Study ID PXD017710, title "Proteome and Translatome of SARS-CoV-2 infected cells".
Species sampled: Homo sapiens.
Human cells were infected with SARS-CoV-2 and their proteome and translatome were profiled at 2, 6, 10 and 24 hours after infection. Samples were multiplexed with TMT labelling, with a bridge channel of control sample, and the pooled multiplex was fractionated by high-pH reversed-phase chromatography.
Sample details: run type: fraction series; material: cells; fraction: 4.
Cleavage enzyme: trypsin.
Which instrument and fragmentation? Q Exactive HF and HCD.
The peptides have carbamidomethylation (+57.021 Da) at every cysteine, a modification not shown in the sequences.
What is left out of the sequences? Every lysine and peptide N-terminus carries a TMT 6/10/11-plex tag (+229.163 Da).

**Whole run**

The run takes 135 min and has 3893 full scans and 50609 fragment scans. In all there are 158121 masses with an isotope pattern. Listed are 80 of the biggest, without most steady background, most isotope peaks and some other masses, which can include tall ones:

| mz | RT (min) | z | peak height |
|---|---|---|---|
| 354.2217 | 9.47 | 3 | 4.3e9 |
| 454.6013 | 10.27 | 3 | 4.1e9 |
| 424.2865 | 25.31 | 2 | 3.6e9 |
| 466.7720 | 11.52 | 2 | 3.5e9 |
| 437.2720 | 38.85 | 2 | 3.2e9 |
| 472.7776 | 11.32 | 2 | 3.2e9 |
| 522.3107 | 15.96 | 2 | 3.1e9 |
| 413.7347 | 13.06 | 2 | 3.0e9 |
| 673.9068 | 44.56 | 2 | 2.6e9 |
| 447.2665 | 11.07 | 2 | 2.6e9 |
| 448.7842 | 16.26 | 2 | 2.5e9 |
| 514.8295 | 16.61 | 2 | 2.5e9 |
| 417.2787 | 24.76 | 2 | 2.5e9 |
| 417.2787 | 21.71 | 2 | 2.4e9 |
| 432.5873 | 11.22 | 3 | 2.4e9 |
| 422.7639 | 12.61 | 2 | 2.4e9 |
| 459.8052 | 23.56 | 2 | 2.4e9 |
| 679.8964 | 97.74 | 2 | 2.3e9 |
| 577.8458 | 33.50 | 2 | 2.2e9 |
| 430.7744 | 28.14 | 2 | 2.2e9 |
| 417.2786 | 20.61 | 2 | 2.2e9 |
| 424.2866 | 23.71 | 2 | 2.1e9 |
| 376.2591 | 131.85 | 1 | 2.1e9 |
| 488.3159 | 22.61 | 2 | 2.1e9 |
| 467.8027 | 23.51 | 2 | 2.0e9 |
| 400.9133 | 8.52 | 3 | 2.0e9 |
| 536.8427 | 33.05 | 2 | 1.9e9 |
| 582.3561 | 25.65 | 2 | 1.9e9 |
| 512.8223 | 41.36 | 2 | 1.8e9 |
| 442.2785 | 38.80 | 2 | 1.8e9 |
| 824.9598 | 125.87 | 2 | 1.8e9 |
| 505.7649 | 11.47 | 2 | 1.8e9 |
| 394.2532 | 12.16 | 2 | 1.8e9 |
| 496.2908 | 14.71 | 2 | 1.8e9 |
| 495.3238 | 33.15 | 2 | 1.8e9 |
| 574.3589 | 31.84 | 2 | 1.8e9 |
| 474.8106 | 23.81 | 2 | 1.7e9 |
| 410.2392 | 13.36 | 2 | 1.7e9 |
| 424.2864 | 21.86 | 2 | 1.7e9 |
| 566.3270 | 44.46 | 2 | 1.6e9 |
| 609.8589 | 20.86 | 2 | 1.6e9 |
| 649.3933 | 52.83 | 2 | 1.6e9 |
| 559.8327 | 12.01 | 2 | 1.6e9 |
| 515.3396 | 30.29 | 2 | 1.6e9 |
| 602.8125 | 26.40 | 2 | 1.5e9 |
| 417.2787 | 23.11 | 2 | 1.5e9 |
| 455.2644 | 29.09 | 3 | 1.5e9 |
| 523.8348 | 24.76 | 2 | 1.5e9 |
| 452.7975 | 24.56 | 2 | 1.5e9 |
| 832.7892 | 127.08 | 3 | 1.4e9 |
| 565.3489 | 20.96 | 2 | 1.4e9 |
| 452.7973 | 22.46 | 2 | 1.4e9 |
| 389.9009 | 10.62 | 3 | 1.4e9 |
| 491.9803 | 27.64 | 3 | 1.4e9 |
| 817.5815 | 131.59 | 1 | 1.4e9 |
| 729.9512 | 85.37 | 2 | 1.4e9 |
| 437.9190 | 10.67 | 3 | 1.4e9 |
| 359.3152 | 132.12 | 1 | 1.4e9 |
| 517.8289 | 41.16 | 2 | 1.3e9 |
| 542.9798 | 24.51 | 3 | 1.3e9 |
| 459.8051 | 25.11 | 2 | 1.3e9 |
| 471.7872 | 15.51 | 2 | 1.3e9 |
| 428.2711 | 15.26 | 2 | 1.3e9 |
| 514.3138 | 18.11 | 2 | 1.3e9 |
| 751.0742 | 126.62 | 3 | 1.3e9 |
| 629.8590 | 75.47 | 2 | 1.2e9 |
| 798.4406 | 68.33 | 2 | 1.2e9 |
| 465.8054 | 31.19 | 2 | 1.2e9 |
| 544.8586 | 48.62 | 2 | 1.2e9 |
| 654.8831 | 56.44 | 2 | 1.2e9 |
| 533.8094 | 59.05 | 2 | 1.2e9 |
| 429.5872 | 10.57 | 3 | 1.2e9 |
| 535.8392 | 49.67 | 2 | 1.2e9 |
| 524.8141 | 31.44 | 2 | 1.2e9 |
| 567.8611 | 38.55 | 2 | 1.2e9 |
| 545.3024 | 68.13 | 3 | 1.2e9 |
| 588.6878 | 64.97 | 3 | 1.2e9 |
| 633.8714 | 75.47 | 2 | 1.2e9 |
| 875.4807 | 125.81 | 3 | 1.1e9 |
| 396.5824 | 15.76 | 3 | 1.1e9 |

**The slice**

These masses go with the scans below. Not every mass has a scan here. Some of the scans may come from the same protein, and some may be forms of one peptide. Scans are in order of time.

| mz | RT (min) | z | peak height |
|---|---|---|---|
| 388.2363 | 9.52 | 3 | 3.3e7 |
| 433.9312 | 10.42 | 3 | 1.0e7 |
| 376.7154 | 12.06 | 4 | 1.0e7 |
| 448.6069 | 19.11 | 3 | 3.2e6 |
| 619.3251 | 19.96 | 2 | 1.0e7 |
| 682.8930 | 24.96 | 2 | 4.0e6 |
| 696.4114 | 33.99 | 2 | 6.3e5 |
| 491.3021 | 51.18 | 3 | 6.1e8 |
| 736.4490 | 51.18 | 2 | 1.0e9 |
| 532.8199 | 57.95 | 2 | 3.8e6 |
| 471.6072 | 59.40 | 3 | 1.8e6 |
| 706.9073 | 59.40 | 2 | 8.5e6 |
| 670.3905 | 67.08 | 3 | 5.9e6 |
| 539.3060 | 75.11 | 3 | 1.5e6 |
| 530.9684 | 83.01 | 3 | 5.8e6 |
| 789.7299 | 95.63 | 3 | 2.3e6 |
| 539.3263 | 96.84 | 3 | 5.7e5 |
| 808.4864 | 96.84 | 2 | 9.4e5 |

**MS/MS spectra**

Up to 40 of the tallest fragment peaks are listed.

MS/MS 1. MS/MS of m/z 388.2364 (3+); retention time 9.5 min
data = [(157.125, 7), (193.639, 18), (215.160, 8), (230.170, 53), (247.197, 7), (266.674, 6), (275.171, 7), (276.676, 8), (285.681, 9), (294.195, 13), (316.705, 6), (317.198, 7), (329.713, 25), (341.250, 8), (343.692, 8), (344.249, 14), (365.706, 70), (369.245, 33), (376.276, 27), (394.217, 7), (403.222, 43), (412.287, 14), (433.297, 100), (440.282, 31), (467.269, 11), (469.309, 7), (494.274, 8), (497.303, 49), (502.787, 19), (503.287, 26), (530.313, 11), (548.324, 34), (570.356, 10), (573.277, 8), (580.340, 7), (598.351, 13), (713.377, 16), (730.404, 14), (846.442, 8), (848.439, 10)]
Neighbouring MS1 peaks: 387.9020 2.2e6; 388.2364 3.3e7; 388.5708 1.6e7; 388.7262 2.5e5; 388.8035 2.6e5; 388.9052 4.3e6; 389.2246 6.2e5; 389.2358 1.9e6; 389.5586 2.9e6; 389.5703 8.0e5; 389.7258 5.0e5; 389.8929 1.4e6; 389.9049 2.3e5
Fragment assignments: 376.276 is y1, 433.297 is y2, 548.324 is y3, 193.639 is b1(2+), 730.404 is b5, 365.706 is b5(2+), 394.217 is b6(2+), 530.313 is y3-H2O, 440.282 is b2-NH3, 497.303 is b3-NH3, 598.351 is b4-NH3, 713.377 is b5-NH3, 230.170 is whole tag
Sequences that fit:
1. RAGTDGK: 99%
Source protein: ATP-dependent RNA helicase DHX15 (DHX15, O43143)

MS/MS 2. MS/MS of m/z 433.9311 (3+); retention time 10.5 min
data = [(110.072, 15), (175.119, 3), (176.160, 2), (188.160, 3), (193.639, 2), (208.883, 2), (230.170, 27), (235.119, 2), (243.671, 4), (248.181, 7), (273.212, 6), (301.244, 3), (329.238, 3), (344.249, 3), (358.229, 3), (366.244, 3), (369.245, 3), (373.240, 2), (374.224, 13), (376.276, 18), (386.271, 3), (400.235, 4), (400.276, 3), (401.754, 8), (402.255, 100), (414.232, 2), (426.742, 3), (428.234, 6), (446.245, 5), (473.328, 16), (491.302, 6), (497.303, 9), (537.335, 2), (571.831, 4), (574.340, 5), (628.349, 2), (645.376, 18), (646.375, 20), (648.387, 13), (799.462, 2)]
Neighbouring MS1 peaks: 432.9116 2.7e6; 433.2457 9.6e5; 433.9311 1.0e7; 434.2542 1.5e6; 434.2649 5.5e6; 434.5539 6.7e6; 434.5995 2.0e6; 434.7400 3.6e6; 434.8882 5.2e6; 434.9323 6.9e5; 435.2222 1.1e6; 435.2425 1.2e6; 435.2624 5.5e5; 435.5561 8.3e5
Fragment assignments: 376.276 is y1, 473.328 is y2, 386.271 is b1, 193.639 is b1(2+), 414.232 is b5(2+), 497.303 is b2-NH3, 230.170 is whole tag
Sequences that fit:
1. RQPSEPK: 90%
Source protein: Ras-related protein Rab-22A (RAB22A, Q9UL26)

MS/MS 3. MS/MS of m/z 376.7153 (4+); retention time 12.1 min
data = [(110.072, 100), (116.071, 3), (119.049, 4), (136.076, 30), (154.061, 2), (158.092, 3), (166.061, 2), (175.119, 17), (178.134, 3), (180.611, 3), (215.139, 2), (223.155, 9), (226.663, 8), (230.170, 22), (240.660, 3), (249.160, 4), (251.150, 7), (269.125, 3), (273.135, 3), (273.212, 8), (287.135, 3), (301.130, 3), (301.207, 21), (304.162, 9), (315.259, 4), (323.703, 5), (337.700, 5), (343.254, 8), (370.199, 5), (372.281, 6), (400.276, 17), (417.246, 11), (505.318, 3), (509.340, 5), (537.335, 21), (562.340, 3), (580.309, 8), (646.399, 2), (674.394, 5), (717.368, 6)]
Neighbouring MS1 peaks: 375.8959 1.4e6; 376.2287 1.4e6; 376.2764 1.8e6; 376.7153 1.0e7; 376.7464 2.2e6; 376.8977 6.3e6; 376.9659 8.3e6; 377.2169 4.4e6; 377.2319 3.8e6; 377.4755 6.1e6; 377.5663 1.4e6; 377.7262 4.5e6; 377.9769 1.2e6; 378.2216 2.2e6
Fragment assignments: 175.119 is y1, 304.162 is y2, 417.246 is y3, 580.309 is y4, 717.368 is y5, 301.207 is b1, 400.276 is b2, 537.335 is b3, 674.394 is b4, 337.700 is b4(2+), 158.092 is y1-NH3, 287.135 is y2-NH3, 273.212 is a1, 372.281 is a2, 509.340 is a3, 646.399 is a4, 223.155 is int. HL-CO, 251.150 is int. HL, 273.135 is int. HY-CO, 301.130 is int. HY, 110.072 is H immonium, 136.076 is Y immonium, 230.170 is whole tag
Sequences that fit:
1. AVHHLHYIER: 99%
Source protein: Small ribosomal subunit protein uS5m (MRPS5, P82675)

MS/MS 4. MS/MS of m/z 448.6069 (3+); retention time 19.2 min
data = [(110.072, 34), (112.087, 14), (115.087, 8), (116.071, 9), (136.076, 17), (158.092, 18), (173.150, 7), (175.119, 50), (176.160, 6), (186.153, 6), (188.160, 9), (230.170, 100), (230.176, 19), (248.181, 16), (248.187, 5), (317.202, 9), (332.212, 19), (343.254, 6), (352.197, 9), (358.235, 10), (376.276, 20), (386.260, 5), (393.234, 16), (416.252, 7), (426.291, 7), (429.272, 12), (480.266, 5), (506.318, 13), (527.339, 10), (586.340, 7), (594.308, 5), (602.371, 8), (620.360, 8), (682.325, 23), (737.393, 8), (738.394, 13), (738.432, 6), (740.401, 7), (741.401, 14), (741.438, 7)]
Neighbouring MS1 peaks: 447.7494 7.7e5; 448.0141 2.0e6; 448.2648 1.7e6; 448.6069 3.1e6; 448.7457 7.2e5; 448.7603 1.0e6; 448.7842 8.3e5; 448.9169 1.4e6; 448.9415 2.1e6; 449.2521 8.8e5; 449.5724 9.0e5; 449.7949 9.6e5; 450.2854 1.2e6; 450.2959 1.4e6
Fragment assignments: 376.276 is y1, 602.371 is y3, 358.235 is b1, 586.340 is b3, 741.438 is y4-NH3, 112.087 is R-NH3 immonium, 230.170 is whole tag
Sequences that fit:
1. QLDRPEK: 85%
Source protein: Chromodomain-helicase-DNA-binding protein 1 (CHD1, O14646)

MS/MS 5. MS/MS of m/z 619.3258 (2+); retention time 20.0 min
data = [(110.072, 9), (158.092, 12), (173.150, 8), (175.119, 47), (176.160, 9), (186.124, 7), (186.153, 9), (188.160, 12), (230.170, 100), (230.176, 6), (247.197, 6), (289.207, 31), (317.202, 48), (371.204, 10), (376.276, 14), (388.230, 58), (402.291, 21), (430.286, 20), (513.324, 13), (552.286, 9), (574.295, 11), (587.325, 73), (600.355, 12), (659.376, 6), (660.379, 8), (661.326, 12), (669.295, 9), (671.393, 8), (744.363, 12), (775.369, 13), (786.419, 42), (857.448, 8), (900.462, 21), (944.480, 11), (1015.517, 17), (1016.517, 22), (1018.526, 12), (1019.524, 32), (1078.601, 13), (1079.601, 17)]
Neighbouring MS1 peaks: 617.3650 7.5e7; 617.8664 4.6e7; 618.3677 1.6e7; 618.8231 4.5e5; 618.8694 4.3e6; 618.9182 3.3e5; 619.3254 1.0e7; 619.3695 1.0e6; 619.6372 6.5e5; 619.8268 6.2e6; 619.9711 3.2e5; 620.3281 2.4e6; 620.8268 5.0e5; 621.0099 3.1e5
Fragment assignments: 175.119 is y1, 388.230 is y3, 574.295 is y5, 661.326 is y6, 317.202 is b1, 430.286 is b2, 158.092 is y1-NH3, 371.204 is y3-NH3, 744.363 is y7-CH4SO, 857.448 is y8-CH4SO, 513.324 is b3-CH4SO, 600.355 is b4-CH4SO, 671.393 is b5-CH4SO, 786.419 is b6-CH4SO, 900.462 is b7-CH4SO, 289.207 is a1, 402.291 is a2, 587.325 is prec-CH4SO(2+), 230.170 is whole tag
Sequences that fit:
1. SLM[Oxidation]SADNVR: 99%
Source protein: ATP-dependent RNA helicase DHX15 (DHX15, O43143)

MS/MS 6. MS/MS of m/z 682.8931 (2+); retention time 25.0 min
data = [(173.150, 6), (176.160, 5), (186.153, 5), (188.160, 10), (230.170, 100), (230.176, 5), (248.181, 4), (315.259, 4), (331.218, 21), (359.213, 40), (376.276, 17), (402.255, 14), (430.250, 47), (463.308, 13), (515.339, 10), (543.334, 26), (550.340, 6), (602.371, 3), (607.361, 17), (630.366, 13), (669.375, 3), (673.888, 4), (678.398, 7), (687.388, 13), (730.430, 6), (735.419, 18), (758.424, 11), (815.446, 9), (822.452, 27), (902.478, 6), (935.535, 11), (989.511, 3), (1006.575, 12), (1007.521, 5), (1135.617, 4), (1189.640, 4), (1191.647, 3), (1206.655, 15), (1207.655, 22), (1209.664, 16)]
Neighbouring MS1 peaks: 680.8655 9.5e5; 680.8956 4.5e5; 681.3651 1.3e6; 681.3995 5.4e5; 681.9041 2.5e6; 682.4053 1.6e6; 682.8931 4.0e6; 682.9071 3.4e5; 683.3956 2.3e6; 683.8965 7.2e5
Fragment assignments: 376.276 is y1, 463.308 is y2, 550.340 is y3, 607.361 is y4, 678.398 is y5, 735.419 is y6, 822.452 is y7, 935.535 is y8, 1006.575 is y9, 359.213 is b1, 430.250 is b2, 543.334 is b3, 630.366 is b4, 687.388 is b5, 758.424 is b6, 815.446 is b7, 902.478 is b8, 989.511 is b9, 669.375 is b5-H2O, 331.218 is a1, 402.255 is a2, 515.339 is a3, 602.371 is a4, 730.430 is a6, 673.888 is prec-H2O(2+), 230.170 is whole tag
Sequences that fit:
1. EALSGAGSSK: 99%
Source protein: Chromodomain-helicase-DNA-binding protein 1 (CHD1, O14646)

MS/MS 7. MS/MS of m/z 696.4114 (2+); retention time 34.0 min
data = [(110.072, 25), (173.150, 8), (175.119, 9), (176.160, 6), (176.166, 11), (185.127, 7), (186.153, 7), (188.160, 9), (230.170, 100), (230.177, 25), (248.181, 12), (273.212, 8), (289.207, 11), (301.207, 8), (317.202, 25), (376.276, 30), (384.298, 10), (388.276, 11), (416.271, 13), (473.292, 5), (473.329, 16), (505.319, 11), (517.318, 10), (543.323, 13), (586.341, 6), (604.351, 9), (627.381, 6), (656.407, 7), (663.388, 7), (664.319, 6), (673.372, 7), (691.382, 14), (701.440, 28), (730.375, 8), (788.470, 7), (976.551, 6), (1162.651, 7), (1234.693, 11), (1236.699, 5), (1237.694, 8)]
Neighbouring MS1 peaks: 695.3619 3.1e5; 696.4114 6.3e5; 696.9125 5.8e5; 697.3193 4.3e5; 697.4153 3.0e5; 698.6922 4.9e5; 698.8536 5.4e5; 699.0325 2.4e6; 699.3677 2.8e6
Fragment assignments: 376.276 is y1, 505.319 is y2, 701.440 is y4, 788.470 is y5, 976.551 is y7, 317.202 is b1, 416.271 is b2, 517.318 is b3, 604.351 is b4, 691.382 is b5, 586.341 is b4-H2O, 673.372 is b5-H2O, 289.207 is a1, 388.276 is a2, 663.388 is a5, 230.170 is whole tag
Sequences that fit:
1. SVTSSPVEK: 99%
Source protein: Meiosis regulator and mRNA stability factor 1 (MARF1, Q9Y4F3)

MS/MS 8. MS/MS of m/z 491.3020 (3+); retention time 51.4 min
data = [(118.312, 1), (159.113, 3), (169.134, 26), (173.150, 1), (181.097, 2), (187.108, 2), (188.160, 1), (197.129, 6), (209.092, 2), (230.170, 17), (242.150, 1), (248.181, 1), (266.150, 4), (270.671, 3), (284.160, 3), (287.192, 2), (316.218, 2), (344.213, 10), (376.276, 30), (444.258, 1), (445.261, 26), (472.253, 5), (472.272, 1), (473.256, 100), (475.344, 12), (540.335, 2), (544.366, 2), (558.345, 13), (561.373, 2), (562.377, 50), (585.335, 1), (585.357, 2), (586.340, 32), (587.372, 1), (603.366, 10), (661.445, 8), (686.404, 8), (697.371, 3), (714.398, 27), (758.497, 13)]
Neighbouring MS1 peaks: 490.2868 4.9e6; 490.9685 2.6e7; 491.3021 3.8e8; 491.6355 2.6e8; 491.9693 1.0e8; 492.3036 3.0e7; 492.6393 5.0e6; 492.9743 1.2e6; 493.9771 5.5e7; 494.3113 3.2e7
Fragment assignments: 376.276 is y1, 475.344 is y2, 562.377 is y3, 661.445 is y4, 758.497 is y5, 287.192 is b1, 344.213 is b2, 473.256 is b3, 586.340 is b4, 714.398 is b5, 544.366 is y3-H2O, 697.371 is b5-NH3, 316.218 is a2, 445.261 is a3, 558.345 is a4, 686.404 is a5, 159.113 is int. VS-CO, 169.134 is int. PV-CO, 187.108 is int. VS, 197.129 is int. PV, 242.150 is int. IQ, 266.150 is int. PVS-H2O, 284.160 is int. PVS, 230.170 is whole tag
Sequences that fit:
1. GGEIQPVSVK: 99%
Source protein: 10 kDa heat shock protein, mitochondrial (HSPE1, P61604)

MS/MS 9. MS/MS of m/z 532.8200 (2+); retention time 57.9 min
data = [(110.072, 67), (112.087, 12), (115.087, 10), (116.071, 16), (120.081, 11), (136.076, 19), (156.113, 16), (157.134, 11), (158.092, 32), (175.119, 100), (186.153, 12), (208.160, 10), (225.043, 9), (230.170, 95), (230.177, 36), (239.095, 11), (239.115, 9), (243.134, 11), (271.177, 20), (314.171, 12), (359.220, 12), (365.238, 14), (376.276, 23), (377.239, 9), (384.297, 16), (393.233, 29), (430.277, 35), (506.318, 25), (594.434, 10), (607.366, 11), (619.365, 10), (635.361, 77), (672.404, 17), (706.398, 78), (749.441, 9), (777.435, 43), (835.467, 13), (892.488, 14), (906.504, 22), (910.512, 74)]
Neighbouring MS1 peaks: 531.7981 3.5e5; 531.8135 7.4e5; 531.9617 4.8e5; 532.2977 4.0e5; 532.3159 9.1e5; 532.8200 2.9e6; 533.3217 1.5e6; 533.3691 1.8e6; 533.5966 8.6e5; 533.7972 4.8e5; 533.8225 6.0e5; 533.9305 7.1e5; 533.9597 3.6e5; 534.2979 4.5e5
Fragment assignments: 175.119 is y1, 430.277 is y4, 672.404 is y6, 393.233 is b1, 506.318 is b2, 635.361 is b3, 706.398 is b4, 777.435 is b5, 158.092 is y1-NH3, 271.177 is y2-NH3, 365.238 is a1, 607.366 is a3, 749.441 is a5, 243.134 is int. LE, 314.171 is int. LEA, 112.087 is R-NH3 immonium, 136.076 is Y immonium, 230.170 is whole tag
Sequences that fit:
1. YLEAAIR: 80%
2. YLEAALR: 10%
3. YIEAAIR: 10%
Source protein: ATP-dependent RNA helicase DHX15 (DHX15, O43143) (or a close relative)

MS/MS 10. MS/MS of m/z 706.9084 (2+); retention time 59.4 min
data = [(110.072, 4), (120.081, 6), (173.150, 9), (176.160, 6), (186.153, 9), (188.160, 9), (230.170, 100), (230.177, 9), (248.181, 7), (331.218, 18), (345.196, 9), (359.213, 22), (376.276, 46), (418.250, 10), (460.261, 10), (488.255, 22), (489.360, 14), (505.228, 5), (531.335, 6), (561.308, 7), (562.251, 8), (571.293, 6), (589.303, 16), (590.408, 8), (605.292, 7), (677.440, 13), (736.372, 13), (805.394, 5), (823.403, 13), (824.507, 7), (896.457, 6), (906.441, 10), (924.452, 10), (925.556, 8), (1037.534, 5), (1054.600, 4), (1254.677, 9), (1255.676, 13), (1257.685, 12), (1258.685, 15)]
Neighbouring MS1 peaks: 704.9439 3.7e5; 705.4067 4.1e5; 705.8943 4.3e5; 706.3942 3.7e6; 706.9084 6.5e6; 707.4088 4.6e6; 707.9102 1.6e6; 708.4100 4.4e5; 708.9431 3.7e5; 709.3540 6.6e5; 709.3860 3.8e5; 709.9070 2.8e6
Fragment assignments: 376.276 is y1, 489.360 is y2, 590.408 is y3, 677.440 is y4, 824.507 is y5, 925.556 is y6, 1054.600 is y7, 359.213 is b1, 488.255 is b2, 589.303 is b3, 736.372 is b4, 823.403 is b5, 924.452 is b6, 1037.534 is b7, 571.293 is b3-H2O, 805.394 is b5-H2O, 906.441 is b6-H2O, 331.218 is a1, 460.261 is a2, 561.308 is a3, 896.457 is a6, 120.081 is F immonium, 230.170 is whole tag
Sequences that fit:
1. EETFSTLK: 99%
Source protein: Ras-related protein Rab-22A (RAB22A, Q9UL26)

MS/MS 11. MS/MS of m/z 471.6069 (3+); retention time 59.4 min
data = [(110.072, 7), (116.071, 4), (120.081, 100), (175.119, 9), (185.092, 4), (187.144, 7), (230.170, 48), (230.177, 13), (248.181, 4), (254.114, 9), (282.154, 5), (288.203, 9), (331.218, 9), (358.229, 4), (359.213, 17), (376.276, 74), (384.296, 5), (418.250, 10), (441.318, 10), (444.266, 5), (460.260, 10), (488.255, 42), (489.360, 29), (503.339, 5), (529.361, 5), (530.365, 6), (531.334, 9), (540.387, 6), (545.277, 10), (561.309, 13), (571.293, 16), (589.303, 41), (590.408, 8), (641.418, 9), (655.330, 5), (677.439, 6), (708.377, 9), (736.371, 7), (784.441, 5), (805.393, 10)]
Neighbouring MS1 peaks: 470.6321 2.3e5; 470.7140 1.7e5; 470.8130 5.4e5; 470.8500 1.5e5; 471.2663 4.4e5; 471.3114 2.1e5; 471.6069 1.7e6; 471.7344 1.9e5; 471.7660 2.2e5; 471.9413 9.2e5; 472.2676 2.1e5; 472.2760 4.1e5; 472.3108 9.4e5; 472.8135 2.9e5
The same neutral mass as scan 10, at another charge and at about the same time. Shared peaks include that scan's b1, b2, b3, b4, y1, y2, y3 and y4.
Fragment assignments: 376.276 is y1, 489.360 is y2, 590.408 is y3, 677.439 is y4, 359.213 is b1, 488.255 is b2, 589.303 is b3, 736.371 is b4, 571.293 is b3-H2O, 805.393 is b5-H2O, 331.218 is a1, 460.260 is a2, 561.309 is a3, 708.377 is a4, 120.081 is F immonium, 230.170 is whole tag
Sequences that fit:
1. EETFSTLK: 99%
Source protein: Ras-related protein Rab-22A (RAB22A, Q9UL26)

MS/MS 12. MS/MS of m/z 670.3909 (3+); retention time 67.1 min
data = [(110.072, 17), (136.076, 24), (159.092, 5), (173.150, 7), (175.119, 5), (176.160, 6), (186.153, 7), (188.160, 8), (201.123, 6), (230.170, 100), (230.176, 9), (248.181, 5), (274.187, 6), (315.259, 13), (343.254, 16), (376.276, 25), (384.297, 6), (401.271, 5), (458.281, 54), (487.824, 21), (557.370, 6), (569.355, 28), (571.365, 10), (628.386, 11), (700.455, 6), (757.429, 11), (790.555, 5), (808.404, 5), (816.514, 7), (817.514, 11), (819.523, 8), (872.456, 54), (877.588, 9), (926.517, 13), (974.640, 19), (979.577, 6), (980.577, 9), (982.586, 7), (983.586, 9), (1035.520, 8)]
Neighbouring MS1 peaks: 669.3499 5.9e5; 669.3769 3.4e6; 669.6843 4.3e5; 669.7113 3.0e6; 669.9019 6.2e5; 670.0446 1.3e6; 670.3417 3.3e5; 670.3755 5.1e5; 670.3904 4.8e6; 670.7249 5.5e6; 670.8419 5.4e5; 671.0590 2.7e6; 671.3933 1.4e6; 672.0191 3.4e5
Fragment assignments: 376.276 is y1, 790.555 is y3, 877.588 is y4, 974.640 is y5, 487.824 is y5(2+), 569.355 is y6(2+), 343.254 is b1, 458.281 is b2, 571.365 is b3, 628.386 is b4, 757.429 is b5, 872.456 is b6, 1035.520 is b7, 315.259 is a1, 136.076 is Y immonium, 230.170 is whole tag
Sequences that fit:
1. LDLGEDYPSGKK: 99%
Source protein: ATP-dependent RNA helicase DHX15 (DHX15, O43143)

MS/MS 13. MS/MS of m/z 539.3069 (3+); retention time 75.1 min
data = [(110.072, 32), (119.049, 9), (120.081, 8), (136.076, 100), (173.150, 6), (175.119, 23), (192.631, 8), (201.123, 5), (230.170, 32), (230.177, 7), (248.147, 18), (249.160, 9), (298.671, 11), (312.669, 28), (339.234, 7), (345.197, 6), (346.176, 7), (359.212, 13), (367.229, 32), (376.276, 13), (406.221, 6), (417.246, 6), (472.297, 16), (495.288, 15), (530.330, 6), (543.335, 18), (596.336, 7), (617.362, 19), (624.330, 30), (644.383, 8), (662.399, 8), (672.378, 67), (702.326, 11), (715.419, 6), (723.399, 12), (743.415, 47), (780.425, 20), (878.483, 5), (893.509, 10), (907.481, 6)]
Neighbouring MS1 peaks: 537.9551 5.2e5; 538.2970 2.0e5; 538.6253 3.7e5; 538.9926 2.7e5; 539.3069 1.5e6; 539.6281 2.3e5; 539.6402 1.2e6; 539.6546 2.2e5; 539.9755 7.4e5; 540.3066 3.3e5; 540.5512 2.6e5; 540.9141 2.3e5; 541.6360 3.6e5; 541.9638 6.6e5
Fragment assignments: 175.119 is y1, 417.246 is y3, 530.330 is y4, 617.362 is y5, 780.425 is y6, 893.509 is y7, 367.229 is b1, 495.288 is b2, 248.147 is b2(2+), 624.330 is b3, 312.669 is b3(2+), 723.399 is b4, 339.234 is a1, 596.336 is a3, 201.123 is int. SL, 110.072 is H immonium, 136.076 is Y immonium, 230.170 is whole tag
Sequences that fit:
1. HQEVLYSLLER: 99%
Source protein: MAU2 chromatid cohesion factor homolog (MAU2, Q9Y6X3)

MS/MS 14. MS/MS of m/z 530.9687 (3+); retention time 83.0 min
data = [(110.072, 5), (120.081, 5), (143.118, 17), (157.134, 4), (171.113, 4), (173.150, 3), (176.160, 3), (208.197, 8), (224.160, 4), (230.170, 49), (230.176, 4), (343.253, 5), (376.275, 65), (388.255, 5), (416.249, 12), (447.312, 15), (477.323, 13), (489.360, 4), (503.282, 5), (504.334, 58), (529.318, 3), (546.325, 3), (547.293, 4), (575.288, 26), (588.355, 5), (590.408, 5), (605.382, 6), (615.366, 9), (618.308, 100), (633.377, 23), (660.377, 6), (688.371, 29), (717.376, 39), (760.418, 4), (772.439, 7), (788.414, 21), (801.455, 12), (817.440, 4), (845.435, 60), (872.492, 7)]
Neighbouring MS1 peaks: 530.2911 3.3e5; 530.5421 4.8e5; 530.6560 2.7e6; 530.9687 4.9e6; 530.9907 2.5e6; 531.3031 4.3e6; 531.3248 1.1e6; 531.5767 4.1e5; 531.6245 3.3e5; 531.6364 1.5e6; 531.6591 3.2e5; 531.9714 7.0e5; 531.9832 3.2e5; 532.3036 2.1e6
Fragment assignments: 376.275 is y1, 447.312 is y2, 224.160 is y2(2+), 504.334 is y3, 633.377 is y4, 416.249 is b1, 503.282 is b2, 618.308 is b3, 717.376 is b4, 788.414 is b5, 845.435 is b6, 615.366 is y4-H2O, 388.255 is a1, 760.418 is a5, 817.440 is a6, 143.118 is int. VA-CO, 171.113 is int. VA, 230.170 is whole tag
Sequences that fit:
1. WSDVAGLEGAK: 99%
Source protein: Vacuolar protein sorting-associated protein 4B (VPS4B, O75351)

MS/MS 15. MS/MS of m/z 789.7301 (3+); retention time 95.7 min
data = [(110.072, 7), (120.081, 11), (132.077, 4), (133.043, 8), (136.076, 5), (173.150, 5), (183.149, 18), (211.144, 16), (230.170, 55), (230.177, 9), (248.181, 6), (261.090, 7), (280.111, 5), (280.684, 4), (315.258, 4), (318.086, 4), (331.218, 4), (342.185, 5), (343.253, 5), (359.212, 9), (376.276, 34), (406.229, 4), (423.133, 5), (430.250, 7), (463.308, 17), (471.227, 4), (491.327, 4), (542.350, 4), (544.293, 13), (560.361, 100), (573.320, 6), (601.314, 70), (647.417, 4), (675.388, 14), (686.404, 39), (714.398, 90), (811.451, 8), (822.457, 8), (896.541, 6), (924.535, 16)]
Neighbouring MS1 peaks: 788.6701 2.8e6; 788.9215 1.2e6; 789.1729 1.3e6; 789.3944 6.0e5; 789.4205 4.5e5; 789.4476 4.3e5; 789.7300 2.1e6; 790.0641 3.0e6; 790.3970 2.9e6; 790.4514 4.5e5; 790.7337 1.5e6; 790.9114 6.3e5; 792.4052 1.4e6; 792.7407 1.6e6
Fragment assignments: 376.276 is y1, 463.308 is y2, 560.361 is y3, 280.684 is y3(2+), 675.388 is y4, 822.457 is y5, 359.212 is b1, 430.250 is b2, 544.293 is b3, 601.314 is b4, 714.398 is b5, 811.451 is b6, 924.535 is b7, 542.350 is y3-H2O, 331.218 is a1, 573.320 is a4, 686.404 is a5, 896.541 is a7, 183.149 is int. LP-CO, 211.144 is int. LP, 261.090 is int. ME, 342.185 is int. PIM, 423.133 is int. CFD, 471.227 is int. PIME, 120.081 is F immonium, 133.043 is C(cam) immonium, 230.170 is whole tag
Sequences that fit:
1. EANGLPIMESNCFDPSK: 99%
Source protein: NADH dehydrogenase [ubiquinone] 1 beta subcomplex subunit 11, mitochondrial (NDUFB11, Q9NX14)

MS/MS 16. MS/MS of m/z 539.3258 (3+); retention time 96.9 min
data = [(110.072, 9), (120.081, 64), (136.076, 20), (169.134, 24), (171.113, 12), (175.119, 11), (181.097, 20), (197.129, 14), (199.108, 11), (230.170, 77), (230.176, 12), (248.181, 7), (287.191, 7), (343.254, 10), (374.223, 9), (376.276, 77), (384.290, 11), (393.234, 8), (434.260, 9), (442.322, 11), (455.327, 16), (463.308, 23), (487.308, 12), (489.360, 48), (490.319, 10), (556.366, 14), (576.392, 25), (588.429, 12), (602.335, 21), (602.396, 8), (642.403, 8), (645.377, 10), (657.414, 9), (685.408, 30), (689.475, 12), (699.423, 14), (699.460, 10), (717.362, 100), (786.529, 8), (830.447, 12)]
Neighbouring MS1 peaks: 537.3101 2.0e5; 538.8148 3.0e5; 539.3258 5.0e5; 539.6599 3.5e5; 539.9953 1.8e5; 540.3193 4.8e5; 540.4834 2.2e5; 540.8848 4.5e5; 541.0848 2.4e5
Fragment assignments: 376.276 is y1, 489.360 is y2, 588.429 is y3, 689.475 is y4, 786.529 is y5, 287.191 is b1, 374.223 is b2, 487.308 is b3, 602.335 is b4, 717.362 is b5, 830.447 is b6, 230.170 is whole tag
Sequences that fit:
1. GSIDDLPTVLK: 99%
Source protein: Unhealthy ribosome biogenesis protein 2 homolog (URB2, Q14146)

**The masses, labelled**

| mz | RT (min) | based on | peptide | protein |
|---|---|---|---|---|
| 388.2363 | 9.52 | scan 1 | RAGTDGK | DHX15 |
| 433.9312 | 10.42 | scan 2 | RQPSEPK | RAB22A |
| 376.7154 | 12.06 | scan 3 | AVHHLHYIER | MRPS5 |
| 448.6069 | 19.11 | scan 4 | QLDRPEK | CHD1 |
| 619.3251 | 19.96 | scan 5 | SLM[Oxidation]SADNVR | DHX15 |
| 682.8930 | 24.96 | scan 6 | EALSGAGSSK | CHD1 |
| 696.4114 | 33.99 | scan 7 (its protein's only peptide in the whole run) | SVTSSPVEK | MARF1 (rests on one peptide) |
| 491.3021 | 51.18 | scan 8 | GGEIQPVSVK | HSPE1 |
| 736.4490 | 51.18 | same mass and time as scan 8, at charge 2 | GGEIQPVSVK | HSPE1 |
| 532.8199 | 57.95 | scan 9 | YLEAAIR (I or L uncertain) | DHX15 (or a close relative) |
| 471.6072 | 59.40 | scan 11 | EETFSTLK | RAB22A |
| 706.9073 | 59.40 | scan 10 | EETFSTLK | RAB22A |
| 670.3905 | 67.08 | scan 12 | LDLGEDYPSGKK | DHX15 |
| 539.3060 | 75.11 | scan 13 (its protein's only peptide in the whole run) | HQEVLYSLLER | MAU2 (rests on one peptide) |
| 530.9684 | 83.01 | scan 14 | WSDVAGLEGAK | VPS4B |
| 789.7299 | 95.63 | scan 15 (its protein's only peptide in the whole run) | EANGLPIMESNCFDPSK | NDUFB11 (rests on one peptide) |
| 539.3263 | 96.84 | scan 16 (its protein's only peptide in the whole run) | GSIDDLPTVLK | URB2 (rests on one peptide) |
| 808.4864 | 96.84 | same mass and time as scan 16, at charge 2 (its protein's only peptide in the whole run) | GSIDDLPTVLK | URB2 (rests on one peptide) |

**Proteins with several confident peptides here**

- Scans 1, 5, 9 and 12: 4 peptides of ATP-dependent RNA helicase DHX15 (DHX15, O43143). These scans cover residues 7-25, 331-337 and 653-661 of its 795 residues. 1 of the peptides could also come from a close relative.
- Scans 2, 10 and 11: 2 peptides of Ras-related protein Rab-22A (RAB22A, Q9UL26). These scans cover residues 90-97 and 184-190 of its 194 residues.
- Scans 4 and 6: 2 peptides of Chromodomain-helicase-DNA-binding protein 1 (CHD1, O14646). These scans cover residues 1321-1330 and 1430-1436 of its 1710 residues.